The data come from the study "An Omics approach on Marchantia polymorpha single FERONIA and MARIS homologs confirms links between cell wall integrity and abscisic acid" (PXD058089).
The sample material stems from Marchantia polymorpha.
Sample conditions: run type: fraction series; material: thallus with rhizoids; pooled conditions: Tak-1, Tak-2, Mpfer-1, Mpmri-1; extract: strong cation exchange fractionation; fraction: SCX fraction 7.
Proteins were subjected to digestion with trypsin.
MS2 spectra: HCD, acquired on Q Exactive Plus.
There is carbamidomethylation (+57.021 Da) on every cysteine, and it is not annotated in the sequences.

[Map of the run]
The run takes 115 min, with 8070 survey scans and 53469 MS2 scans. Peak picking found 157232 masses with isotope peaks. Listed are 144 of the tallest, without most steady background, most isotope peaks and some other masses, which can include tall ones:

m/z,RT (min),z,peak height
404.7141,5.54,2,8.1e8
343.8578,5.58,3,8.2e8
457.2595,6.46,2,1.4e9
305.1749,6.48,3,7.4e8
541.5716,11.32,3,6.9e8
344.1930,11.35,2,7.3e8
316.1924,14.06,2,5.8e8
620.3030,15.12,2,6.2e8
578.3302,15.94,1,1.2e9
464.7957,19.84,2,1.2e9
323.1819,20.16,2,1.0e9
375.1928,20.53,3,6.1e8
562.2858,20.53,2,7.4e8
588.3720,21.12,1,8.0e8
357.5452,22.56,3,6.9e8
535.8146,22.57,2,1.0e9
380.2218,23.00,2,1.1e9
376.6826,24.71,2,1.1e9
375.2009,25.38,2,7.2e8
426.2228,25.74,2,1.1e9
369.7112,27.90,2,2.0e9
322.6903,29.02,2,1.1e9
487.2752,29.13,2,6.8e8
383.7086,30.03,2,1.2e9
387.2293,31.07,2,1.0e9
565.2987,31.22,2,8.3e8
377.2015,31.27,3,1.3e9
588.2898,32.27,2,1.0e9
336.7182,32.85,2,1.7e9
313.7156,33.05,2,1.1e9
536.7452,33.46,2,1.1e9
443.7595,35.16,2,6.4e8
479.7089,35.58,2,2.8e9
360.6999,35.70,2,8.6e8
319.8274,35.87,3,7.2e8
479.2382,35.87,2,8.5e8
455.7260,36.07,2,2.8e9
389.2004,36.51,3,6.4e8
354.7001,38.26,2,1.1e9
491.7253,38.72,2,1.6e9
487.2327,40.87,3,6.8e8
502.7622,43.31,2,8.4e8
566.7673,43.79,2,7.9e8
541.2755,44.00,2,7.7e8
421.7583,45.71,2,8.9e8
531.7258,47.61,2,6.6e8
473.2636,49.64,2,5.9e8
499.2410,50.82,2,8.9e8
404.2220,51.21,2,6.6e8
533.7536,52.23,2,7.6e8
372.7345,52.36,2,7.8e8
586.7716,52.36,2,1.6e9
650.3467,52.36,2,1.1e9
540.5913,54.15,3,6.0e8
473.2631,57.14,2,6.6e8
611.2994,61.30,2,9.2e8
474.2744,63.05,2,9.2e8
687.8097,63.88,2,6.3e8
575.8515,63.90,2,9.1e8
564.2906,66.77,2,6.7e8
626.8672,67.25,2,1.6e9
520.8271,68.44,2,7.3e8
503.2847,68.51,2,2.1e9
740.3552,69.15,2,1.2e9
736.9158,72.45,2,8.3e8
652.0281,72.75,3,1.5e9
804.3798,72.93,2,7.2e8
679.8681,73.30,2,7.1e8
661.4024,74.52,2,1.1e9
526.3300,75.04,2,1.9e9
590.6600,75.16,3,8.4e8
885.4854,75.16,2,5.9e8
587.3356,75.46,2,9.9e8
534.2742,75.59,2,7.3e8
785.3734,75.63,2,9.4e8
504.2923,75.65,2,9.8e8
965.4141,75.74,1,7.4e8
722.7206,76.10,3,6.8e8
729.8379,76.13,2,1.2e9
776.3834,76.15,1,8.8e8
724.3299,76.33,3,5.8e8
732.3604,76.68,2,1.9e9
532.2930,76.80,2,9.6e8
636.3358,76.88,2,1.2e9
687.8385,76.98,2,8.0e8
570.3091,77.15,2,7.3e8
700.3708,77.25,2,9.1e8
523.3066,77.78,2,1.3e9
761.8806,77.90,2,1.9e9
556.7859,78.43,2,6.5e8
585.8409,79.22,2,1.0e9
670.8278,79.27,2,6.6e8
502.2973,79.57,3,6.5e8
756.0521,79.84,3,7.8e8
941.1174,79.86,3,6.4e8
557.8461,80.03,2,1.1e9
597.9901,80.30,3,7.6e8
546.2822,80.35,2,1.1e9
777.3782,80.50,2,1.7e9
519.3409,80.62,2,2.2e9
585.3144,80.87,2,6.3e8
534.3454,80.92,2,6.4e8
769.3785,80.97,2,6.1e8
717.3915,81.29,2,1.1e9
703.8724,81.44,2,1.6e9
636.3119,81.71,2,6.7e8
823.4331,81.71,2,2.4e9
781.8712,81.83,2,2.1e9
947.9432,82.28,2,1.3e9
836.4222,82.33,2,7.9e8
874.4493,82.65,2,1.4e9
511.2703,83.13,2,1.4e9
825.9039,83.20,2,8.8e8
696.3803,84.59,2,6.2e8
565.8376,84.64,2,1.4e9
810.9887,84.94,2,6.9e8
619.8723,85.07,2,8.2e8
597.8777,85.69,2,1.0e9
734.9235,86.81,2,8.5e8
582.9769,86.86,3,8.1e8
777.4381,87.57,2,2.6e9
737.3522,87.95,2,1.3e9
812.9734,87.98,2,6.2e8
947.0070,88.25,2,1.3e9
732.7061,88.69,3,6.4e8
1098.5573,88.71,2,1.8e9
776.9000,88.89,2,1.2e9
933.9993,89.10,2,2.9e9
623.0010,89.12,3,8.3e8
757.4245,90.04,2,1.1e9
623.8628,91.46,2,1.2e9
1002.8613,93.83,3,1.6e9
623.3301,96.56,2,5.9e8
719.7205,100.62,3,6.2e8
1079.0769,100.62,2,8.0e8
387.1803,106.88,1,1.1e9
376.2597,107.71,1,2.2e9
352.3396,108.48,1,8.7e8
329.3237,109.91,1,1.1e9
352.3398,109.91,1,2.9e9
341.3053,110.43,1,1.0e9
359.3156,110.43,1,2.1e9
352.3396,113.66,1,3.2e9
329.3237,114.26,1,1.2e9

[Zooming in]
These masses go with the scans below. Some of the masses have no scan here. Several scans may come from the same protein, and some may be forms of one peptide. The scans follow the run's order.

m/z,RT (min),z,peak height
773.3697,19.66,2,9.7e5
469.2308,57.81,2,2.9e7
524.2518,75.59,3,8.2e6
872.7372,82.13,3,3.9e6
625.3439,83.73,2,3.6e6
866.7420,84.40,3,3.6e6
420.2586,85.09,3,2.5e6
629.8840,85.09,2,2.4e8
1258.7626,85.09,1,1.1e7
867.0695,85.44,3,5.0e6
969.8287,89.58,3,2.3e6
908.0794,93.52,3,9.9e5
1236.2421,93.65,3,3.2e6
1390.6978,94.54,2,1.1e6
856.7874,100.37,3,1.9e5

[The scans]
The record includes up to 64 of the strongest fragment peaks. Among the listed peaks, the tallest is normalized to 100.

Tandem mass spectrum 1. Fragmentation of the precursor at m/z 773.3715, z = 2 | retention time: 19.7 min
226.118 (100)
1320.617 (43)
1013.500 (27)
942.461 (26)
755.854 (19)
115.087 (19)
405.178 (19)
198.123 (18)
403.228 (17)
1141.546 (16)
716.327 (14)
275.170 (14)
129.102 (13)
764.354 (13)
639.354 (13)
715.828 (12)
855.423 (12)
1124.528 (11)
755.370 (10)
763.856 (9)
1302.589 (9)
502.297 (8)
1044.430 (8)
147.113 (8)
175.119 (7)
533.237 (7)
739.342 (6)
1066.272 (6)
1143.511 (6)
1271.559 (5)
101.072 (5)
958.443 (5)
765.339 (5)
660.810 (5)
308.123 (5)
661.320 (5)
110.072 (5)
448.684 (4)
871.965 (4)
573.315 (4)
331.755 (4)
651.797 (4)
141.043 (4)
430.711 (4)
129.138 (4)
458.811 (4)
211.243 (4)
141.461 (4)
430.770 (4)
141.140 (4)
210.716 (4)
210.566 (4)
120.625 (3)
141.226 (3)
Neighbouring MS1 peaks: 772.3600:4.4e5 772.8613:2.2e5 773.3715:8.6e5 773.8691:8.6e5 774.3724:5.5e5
Peak annotations: -
Best candidate: unassigned

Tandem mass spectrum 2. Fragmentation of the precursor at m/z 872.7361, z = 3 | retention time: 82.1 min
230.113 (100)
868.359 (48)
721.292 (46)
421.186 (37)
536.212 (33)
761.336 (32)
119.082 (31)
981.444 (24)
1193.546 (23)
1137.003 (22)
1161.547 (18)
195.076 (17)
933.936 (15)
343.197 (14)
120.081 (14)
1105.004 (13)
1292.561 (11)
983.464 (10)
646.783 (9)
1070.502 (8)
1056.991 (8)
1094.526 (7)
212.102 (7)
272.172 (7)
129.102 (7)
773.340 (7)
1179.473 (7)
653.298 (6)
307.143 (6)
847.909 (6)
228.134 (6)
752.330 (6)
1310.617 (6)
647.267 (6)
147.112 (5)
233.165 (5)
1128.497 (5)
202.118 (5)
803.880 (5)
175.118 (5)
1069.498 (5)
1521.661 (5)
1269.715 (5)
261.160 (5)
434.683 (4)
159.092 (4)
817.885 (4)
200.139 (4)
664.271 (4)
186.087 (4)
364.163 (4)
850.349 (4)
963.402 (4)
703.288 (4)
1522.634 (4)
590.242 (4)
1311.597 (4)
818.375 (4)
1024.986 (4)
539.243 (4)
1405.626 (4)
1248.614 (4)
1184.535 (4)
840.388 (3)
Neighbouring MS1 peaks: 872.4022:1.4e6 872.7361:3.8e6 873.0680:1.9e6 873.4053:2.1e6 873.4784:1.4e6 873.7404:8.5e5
Peak annotations: b2 = 230.113; y8 = 868.359; y7 = 721.292; y4 = 421.186; y5 = 536.212; b13 2+ = 761.336; y9 = 981.444; y21 2+ = 1193.546; y20 2+ = 1137.003; y21-CH4SO 2+ = 1161.547; y17 2+ = 933.936; b3 = 343.197; immonium F = 120.081; y20-CH4SO 2+ = 1105.004; y18 2+ = 983.464; y19 2+ = 1056.991; y10 = 1094.526; b2-H2O = 212.102; y1-H2O = 129.102; b11 2+ = 653.298; y2 = 307.143; y15 2+ = 847.909; b13-H2O 2+ = 752.330; y1 = 147.112; int(LF-CO) = 233.165; y20-NH3 2+ = 1128.497; a2 = 202.118; b13 = 1521.661; int(LF) = 261.160; y8 2+ = 434.683; b14 2+ = 817.885; y6 = 664.271; int(GQ) = 186.087; y3 = 364.163; y19-CH4SO 2+ = 1024.986; b9 2+ = 539.243; y21-H2O 2+ = 1184.535
Best candidate: TQICM[Oxidation]VGDRLDTDILFGQN[Deamidated]GGCK selected as M+1
Reliability: good, 90%
Protein: phosphoglycolate phosphatase (Mp_1g26280, A0AAF6AUG4)

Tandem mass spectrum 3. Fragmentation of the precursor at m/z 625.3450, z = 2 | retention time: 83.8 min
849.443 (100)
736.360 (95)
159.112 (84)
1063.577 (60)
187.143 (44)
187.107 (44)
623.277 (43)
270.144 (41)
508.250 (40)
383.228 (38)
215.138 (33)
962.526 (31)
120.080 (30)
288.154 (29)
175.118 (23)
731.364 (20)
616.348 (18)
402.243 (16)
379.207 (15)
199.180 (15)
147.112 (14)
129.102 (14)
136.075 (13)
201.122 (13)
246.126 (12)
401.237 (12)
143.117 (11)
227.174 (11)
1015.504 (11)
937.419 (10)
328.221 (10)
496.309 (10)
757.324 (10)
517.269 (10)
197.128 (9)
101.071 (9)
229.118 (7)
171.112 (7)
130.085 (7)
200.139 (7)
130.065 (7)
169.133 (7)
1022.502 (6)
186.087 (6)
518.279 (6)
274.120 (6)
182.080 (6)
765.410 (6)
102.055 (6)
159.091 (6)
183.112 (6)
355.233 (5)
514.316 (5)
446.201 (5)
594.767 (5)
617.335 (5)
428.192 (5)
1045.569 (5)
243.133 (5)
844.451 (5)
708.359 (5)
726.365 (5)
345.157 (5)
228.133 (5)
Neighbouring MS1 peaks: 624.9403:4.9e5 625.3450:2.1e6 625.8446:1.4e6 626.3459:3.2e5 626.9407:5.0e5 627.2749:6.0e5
Peak annotations: y7 = 849.443; y6 = 736.360; a2 = 159.112; y9 = 1063.577; int(TL-CO) = 187.143; b2 = 187.107; y5 = 623.277; b3-H2O = 270.144; y4 = 508.250; b4-H2O = 383.228; int(TL) = 215.138; y8 = 962.526; immonium F = 120.080; b3 = 288.154; y1 = 175.118; y3 = 379.207; int(LL-CO) = 199.180; int(VT) = 201.122; b4 = 401.237; int(LL) = 227.174; int(TLL) = 328.221; b5-H2O = 496.309; int(TL-H2O) = 197.128; int(LD) = 229.118; immonium E = 102.055; int(VT-H2O) = 183.112; b5 = 514.316; y9-H2O = 1045.569
Best candidate: SVTLLLDEGFR
Reliability: firm, 99%
Protein: YbaK/aminoacyl-tRNA synthetase-associated domain-containing protein (Mp_5g24570, A0AAF6BLV8)

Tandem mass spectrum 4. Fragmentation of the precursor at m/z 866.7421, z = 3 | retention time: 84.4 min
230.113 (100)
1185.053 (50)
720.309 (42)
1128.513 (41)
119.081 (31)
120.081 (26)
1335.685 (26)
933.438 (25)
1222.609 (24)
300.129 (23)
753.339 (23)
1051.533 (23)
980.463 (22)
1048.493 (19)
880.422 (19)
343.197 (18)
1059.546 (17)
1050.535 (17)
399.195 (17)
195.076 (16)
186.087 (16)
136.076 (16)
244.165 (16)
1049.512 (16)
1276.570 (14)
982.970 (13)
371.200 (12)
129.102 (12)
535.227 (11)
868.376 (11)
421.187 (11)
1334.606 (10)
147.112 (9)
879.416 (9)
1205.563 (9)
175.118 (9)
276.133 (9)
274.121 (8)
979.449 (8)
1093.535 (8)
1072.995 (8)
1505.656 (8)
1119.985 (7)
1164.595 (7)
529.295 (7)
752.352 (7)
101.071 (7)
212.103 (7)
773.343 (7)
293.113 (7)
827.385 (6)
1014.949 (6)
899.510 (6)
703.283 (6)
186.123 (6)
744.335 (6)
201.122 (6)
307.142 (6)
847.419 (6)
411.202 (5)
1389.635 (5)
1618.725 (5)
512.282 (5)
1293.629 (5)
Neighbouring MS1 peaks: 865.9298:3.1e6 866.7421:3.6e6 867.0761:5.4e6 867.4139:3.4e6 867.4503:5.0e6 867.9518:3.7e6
Peak annotations: b2 = 230.113; y21 2+ = 1185.053; y7 = 720.309; y20 2+ = 1128.513; immonium F = 120.081; y17 2+ = 933.438; b13 2+ = 753.339; y9 = 980.463; y19 2+ = 1048.493; b3 = 343.197; y18 2+ = 982.970; y1-H2O = 129.102; y5 = 535.227; y4 = 421.187; y1 = 147.112; int(IC) = 274.121; y10 = 1093.535; b13 = 1505.656; y20-NH3 2+ = 1119.985; immonium Q = 101.071; b2-H2O = 212.103; y7-NH3 = 703.283; b13-H2O 2+ = 744.335; y2 = 307.142; y15 2+ = 847.419
Best candidate: TQICMVGDRLDTDILFGQNGGCK
Reliability: firm, 99%
Protein: phosphoglycolate phosphatase (Mp_1g26280, A0AAF6AUG4)
Likely interfering peptide: ANNVLYCSGILGLDPK, charge 2, m/z 867.45; its peaks: b2 = 186.087; y2 = 244.165; b3 = 300.129; b4 = 399.195; b5 = 512.282; y5 = 529.295; y10 = 1059.546; y11 = 1222.609; y12 = 1335.685

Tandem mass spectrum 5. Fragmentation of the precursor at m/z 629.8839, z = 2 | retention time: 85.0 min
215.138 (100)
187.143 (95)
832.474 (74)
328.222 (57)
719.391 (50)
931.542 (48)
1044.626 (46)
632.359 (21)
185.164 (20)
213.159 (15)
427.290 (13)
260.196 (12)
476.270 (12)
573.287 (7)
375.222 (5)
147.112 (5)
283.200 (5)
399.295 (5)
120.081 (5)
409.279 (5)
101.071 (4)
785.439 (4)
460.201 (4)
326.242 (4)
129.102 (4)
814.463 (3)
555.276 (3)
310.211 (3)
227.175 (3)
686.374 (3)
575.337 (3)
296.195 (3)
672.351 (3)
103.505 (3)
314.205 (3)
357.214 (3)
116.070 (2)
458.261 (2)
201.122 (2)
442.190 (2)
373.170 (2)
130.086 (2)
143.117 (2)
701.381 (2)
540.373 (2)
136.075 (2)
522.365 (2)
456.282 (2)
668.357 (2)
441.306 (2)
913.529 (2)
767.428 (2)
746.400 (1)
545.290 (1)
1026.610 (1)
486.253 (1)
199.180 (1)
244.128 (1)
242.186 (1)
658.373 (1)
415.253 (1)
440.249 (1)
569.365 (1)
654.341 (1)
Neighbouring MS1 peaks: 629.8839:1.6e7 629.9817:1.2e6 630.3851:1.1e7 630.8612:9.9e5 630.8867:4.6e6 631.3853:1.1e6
Peak annotations: b2 = 215.138; a2 = 187.143; y8 = 832.474; b3 = 328.222; y7 = 719.391; y9 = 931.542; y10 = 1044.626; y6 = 632.359; int(LV-CO) = 185.164; int(LV) = 213.159; b4 = 427.290; y2 = 260.196; y4 = 476.270; y3 = 375.222; y1 = 147.112; a4 = 399.295; b4-H2O = 409.279; int(LLV) = 326.242; y1-H2O = 129.102; y8-H2O = 814.463; b3-H2O = 310.211; int(LL) = 227.175; y5 = 575.337; y3-H2O = 357.214; y4-H2O = 458.261; int(LS) = 201.122; int(GVTD) = 373.170; y1-NH3 = 130.086; y7-H2O = 701.381; b5 = 540.373; b5-H2O = 522.365; y9-H2O = 913.529; y10-H2O = 1026.610; int(LL-CO) = 199.180; int(SGV) = 244.128; y2-H2O = 242.186
Best candidate: TLLVLSGVTDLK
Reliability: firm, 99%
Protein: phosphoglycolate phosphatase (Mp_1g26280, A0AAF6AUG4)

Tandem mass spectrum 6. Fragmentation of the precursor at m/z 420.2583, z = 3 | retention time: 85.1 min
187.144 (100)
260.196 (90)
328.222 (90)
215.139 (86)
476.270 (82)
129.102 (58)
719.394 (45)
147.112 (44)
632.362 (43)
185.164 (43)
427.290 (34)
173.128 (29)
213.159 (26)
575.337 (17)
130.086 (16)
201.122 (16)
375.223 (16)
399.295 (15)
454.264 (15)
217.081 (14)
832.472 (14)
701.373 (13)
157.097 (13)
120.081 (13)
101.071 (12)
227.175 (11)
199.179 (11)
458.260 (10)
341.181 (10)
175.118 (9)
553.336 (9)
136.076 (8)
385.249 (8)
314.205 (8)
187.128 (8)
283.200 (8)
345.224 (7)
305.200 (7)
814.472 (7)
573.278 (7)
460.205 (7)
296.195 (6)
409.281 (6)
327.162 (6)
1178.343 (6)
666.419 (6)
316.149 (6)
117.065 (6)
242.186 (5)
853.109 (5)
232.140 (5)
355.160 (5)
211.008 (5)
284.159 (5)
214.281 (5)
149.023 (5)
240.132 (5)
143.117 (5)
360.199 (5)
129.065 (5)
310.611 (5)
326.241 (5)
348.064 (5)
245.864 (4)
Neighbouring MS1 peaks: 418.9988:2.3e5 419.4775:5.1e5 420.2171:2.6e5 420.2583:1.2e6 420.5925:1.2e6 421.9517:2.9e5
Same neutral mass as scan 5, at another charge and at about the same time. Recurring here: that scan's y1, y2, y3, y4, y5, y6, y7 and y8.
Peak annotations: a2 = 187.144; y2 = 260.196; b3 = 328.222; b2 = 215.139; y4 = 476.270; y1-H2O = 129.102; y7 = 719.394; y1 = 147.112; y6 = 632.362; int(LV-CO) = 185.164; b4 = 427.290; int(LS-CO) = 173.128; int(LV) = 213.159; y5 = 575.337; y1-NH3 = 130.086; int(LS) = 201.122; y3 = 375.223; a4 = 399.295; int(TD) = 217.081; y8 = 832.472; int(GV) = 157.097; int(LL) = 227.175; int(LL-CO) = 199.179; y4-H2O = 458.260; y8-H2O = 814.472; b4-H2O = 409.281; b7-H2O = 666.419; int(VTD) = 316.149; y2-H2O = 242.186; y7 2+ = 360.199; int(LLV) = 326.241
Best candidate: TLLVLSGVTDLK
Reliability: firm, 99%
Protein: phosphoglycolate phosphatase (Mp_1g26280, A0AAF6AUG4)

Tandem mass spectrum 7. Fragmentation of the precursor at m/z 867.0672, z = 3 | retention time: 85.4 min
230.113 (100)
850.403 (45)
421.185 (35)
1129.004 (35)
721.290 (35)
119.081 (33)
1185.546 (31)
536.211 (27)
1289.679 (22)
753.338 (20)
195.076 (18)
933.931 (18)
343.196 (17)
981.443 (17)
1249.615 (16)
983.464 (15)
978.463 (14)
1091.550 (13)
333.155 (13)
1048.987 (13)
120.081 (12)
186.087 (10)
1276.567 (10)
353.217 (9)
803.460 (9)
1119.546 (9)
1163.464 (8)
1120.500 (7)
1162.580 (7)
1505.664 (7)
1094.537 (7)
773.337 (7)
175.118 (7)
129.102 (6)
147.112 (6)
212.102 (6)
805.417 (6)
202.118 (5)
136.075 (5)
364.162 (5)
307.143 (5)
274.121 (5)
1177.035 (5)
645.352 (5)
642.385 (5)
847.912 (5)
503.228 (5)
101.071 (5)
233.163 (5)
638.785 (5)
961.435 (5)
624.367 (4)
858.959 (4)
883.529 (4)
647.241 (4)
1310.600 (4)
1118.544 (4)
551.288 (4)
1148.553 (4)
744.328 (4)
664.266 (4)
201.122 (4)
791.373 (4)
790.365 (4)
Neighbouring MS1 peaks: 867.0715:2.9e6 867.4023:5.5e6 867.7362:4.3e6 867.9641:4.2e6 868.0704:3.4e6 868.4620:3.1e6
Against scan 4, the neutral mass is about 0.98 Da heavier. Shared peaks include scan 4's b2, b3, b13, b13 2+, y1, y2 and y4. Moved by the same mass, divided by the ion's charge: that scan's y5 to 536.211, y7 to 721.290, y9 to 981.443, y15 2+ to 847.912, y17 2+ to 933.931.
Peak annotations: b2 = 230.113; y4 = 421.185; y20 2+ = 1129.004; y7 = 721.290; y21 2+ = 1185.546; y5 = 536.211; b13 2+ = 753.338; y17 2+ = 933.931; b3 = 343.196; y9 = 981.443; y18 2+ = 983.464; int(FGQ) = 333.155; y19 2+ = 1048.987; immonium F = 120.081; int(GQ) = 186.087; b13 = 1505.664; b7-NH3 = 773.337; y1-H2O = 129.102; y1 = 147.112; b2-H2O = 212.102; a2 = 202.118; y3 = 364.162; y2 = 307.143; int(IC) = 274.121; y21-NH3 2+ = 1177.035; y15 2+ = 847.912; b4 = 503.228; immonium Q = 101.071; y6-NH3 = 647.241; y12 = 1310.600; b13-H2O 2+ = 744.328; y6 = 664.266
Best candidate: TQICMVGDRLDTDILFGQN[Deamidated]GGCK
Reliability: firm, 99%
Protein: phosphoglycolate phosphatase (Mp_1g26280, A0AAF6AUG4)

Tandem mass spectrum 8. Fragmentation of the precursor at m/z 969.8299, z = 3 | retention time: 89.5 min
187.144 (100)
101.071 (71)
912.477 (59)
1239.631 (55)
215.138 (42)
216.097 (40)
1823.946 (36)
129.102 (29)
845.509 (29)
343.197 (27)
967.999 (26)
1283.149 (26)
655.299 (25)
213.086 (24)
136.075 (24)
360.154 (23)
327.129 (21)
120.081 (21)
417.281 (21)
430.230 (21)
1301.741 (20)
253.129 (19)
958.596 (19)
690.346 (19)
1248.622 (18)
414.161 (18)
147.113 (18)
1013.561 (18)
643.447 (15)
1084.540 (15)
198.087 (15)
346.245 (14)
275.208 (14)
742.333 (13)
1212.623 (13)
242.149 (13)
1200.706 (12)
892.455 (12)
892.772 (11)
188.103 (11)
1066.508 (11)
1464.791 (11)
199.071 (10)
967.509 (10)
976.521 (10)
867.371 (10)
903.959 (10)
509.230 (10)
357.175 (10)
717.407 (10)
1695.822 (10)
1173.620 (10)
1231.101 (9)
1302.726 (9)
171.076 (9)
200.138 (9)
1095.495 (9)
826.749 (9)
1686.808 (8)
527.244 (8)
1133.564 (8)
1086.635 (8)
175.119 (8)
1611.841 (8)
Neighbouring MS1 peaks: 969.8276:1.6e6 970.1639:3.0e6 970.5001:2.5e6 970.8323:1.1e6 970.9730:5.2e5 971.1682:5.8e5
Peak annotations: a2 = 187.144; immonium Q = 101.071; y16 2+ = 912.477; y22 2+ = 1239.631; b2 = 215.138; int(QS) = 216.097; y16 = 1823.946; y1-H2O = 129.102; y8 = 845.509; b3 = 343.197; y17-NH3 2+ = 967.999; y23 2+ = 1283.149; int(PD) = 213.086; immonium Y = 136.075; int(PDF) = 360.154; int(PDN) = 327.129; immonium F = 120.081; y4 = 417.281; b4 = 430.230; y12 = 1301.741; y9 = 958.596; int(SPDN) = 414.161; y1 = 147.113; y6 = 643.447; b10 = 1084.540; int(QS-H2O) = 198.087; y3 = 346.245; y2 = 275.208; int(LQ) = 242.149; y11 = 1200.706; int(QS-CO) = 188.103; b10-H2O = 1066.508; y13 = 1464.791; y17-H2O 2+ = 967.509; y17 2+ = 976.521; y16-NH3 2+ = 903.959; y22-NH3 2+ = 1231.101; int(AK) = 200.138; int(PDNSI) = 527.244; y10 = 1086.635
Best candidate: TLQSPDNSIQPDFYTNQLSDLLAAKK
Reliability: firm, 99%
Protein: phosphoglycolate phosphatase (Mp_1g26280, A0AAF6AUG4)

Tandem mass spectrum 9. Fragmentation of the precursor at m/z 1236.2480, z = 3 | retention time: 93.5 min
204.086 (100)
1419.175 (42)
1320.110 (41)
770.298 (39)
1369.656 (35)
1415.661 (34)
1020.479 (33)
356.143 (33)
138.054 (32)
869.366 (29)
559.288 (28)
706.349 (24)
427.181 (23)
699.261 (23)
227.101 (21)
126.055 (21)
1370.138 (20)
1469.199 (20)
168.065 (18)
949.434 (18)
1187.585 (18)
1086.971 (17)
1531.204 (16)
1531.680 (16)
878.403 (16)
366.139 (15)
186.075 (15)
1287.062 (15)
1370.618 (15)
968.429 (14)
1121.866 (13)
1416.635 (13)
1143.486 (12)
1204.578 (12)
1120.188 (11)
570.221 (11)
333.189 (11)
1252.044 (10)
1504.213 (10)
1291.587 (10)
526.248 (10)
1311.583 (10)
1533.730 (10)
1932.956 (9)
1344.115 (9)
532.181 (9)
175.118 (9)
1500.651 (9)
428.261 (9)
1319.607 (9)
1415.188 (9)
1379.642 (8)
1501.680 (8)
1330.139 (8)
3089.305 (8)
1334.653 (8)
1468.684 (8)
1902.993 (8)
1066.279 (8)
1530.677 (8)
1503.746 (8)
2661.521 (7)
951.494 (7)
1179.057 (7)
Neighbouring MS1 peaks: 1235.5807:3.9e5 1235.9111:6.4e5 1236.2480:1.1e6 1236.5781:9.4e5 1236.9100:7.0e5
Peak annotations: -
Best candidate: unidentified

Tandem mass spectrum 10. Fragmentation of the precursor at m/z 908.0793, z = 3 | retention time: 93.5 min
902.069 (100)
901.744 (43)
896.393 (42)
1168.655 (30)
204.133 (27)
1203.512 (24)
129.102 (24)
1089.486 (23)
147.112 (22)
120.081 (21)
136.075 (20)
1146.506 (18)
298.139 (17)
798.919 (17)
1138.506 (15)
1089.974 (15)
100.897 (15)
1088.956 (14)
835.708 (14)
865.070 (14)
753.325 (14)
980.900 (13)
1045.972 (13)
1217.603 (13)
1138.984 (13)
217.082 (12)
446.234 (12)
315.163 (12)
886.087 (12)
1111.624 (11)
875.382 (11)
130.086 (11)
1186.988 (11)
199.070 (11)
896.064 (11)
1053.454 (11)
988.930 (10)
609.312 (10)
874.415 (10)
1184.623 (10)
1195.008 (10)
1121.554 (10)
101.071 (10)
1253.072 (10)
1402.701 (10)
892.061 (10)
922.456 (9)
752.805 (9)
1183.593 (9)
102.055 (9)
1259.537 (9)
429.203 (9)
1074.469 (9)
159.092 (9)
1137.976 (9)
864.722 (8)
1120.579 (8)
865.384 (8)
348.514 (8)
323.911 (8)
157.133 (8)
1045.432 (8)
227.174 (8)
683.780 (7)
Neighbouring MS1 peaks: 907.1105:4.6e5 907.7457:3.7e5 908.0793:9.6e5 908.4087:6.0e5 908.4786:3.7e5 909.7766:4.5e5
Peak annotations: -
Best candidate: unknown

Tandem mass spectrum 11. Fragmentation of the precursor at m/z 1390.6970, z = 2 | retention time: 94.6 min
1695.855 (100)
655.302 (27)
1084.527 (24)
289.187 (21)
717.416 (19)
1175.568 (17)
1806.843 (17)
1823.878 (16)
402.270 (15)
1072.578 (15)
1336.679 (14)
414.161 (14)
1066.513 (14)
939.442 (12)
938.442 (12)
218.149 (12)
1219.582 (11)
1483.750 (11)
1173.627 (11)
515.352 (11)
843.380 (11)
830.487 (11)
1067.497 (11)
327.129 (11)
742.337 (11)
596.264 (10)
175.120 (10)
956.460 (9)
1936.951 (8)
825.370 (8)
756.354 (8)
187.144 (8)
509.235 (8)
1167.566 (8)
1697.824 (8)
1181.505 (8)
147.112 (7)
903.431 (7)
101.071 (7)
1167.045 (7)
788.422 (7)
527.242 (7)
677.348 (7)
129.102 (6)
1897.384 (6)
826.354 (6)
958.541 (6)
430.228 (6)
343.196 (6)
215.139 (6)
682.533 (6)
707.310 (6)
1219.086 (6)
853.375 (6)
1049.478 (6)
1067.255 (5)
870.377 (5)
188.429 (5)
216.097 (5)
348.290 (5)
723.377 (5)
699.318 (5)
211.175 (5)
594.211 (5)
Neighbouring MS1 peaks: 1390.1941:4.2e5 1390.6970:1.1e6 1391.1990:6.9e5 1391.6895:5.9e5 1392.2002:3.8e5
Peak annotations: y15 = 1695.855; int(PDNSIQ) = 655.302; b10 = 1084.527; y3 = 289.187; y7 = 717.416; y21 2+ = 1175.568; y4 = 402.270; int(SPDN) = 414.161; b10-H2O = 1066.513; b9-NH3 = 939.442; b9-H2O = 938.442; y2 = 218.149; y22 2+ isotope = 1219.582; y13 = 1483.750; y11 = 1173.627; y5 = 515.352; b8 = 843.380; y8 = 830.487; b10-NH3 = 1067.497; int(PDN) = 327.129; b9 = 956.460; b8-H2O = 825.370; b7 = 756.354; a2 = 187.144; y1 = 147.112; immonium Q = 101.071; int(PDNSI) = 527.242; y1-H2O = 129.102; b8-NH3 = 826.354; y9 = 958.541; b4 = 430.228; b3 = 343.196; b2 = 215.139; y22 2+ = 1219.086; int(QS) = 216.097
Best candidate: TLQSPDNSIQPDFYTNQLSDLLAAK selected as M+1
Reliability: firm, 99%
Protein: phosphoglycolate phosphatase (Mp_1g26280, A0AAF6AUG4)

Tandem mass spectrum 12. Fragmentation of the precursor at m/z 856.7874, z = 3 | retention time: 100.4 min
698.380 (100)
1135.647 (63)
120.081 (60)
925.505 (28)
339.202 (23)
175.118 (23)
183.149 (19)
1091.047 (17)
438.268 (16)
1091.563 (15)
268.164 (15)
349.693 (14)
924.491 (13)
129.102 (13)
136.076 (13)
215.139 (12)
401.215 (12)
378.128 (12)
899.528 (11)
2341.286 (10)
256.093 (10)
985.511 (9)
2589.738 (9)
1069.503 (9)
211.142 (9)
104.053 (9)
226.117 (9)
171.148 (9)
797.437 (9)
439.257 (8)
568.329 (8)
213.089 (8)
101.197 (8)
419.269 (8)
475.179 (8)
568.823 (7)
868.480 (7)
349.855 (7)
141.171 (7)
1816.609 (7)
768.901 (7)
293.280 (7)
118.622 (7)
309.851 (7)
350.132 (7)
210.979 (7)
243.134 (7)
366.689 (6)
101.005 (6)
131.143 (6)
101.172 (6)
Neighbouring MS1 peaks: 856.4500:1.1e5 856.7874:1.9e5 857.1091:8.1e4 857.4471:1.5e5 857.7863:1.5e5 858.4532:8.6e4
Peak annotations: y6 = 698.380; y11 = 1135.647; immonium F = 120.081; y9 = 925.505; int(PLGA) = 339.202; y1 = 175.118; int(PI-CO) = 183.149; int(PLGAV) = 438.268; int(PLG) = 268.164; y6 2+ = 349.693; int(LT) = 215.139; y3 = 401.215; b3 = 378.128; int(PI) = 211.142; immonium M = 104.053; y11 2+ = 568.329; b4 = 475.179; y8 = 868.480; a3 = 350.132
Best candidate: DDFPILDGLTMTIPLGAVPTVPER selected as M+1
Reliability: good, 90%
Protein: DUF4246 domain-containing protein (Mp_6g15240, A0AAF6BS93)

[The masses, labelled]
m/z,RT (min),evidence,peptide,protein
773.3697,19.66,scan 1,unknown,-
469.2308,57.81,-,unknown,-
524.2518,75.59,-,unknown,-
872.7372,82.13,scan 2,TQICM[Oxidation]VGDRLDTDILFGQN[Deamidated]GGCK selected as M+1,phosphoglycolate phosphatase (A0AAF6AUG4)
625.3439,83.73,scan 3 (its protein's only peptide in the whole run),SVTLLLDEGFR,YbaK/aminoacyl-tRNA synthetase-associated domain-containing protein (A0AAF6BLV8) (rests on one peptide)
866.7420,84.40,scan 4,TQICMVGDRLDTDILFGQNGGCK,phosphoglycolate phosphatase (A0AAF6AUG4)
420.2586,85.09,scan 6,TLLVLSGVTDLK,phosphoglycolate phosphatase (A0AAF6AUG4)
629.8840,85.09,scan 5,TLLVLSGVTDLK,phosphoglycolate phosphatase (A0AAF6AUG4)
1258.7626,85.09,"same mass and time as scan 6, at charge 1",TLLVLSGVTDLK,phosphoglycolate phosphatase (A0AAF6AUG4)
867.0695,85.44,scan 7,TQICMVGDRLDTDILFGQN[Deamidated]GGCK,phosphoglycolate phosphatase (A0AAF6AUG4)
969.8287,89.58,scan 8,TLQSPDNSIQPDFYTNQLSDLLAAKK,phosphoglycolate phosphatase (A0AAF6AUG4)
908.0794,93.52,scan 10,unknown,-
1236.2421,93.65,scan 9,unknown,-
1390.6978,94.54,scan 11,TLQSPDNSIQPDFYTNQLSDLLAAK selected as M+1,phosphoglycolate phosphatase (A0AAF6AUG4)
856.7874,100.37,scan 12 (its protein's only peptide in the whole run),DDFPILDGLTMTIPLGAVPTVPER selected as M+1,DUF4246 domain-containing protein (A0AAF6BS93) (rests on one peptide)

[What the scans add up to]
- Scans 2, 4, 5, 6, 7, 8 and 11: 4 peptides of phosphoglycolate phosphatase (Mp_1g26280, A0AAF6AUG4). These scans cover residues 314-374 of its 378 residues.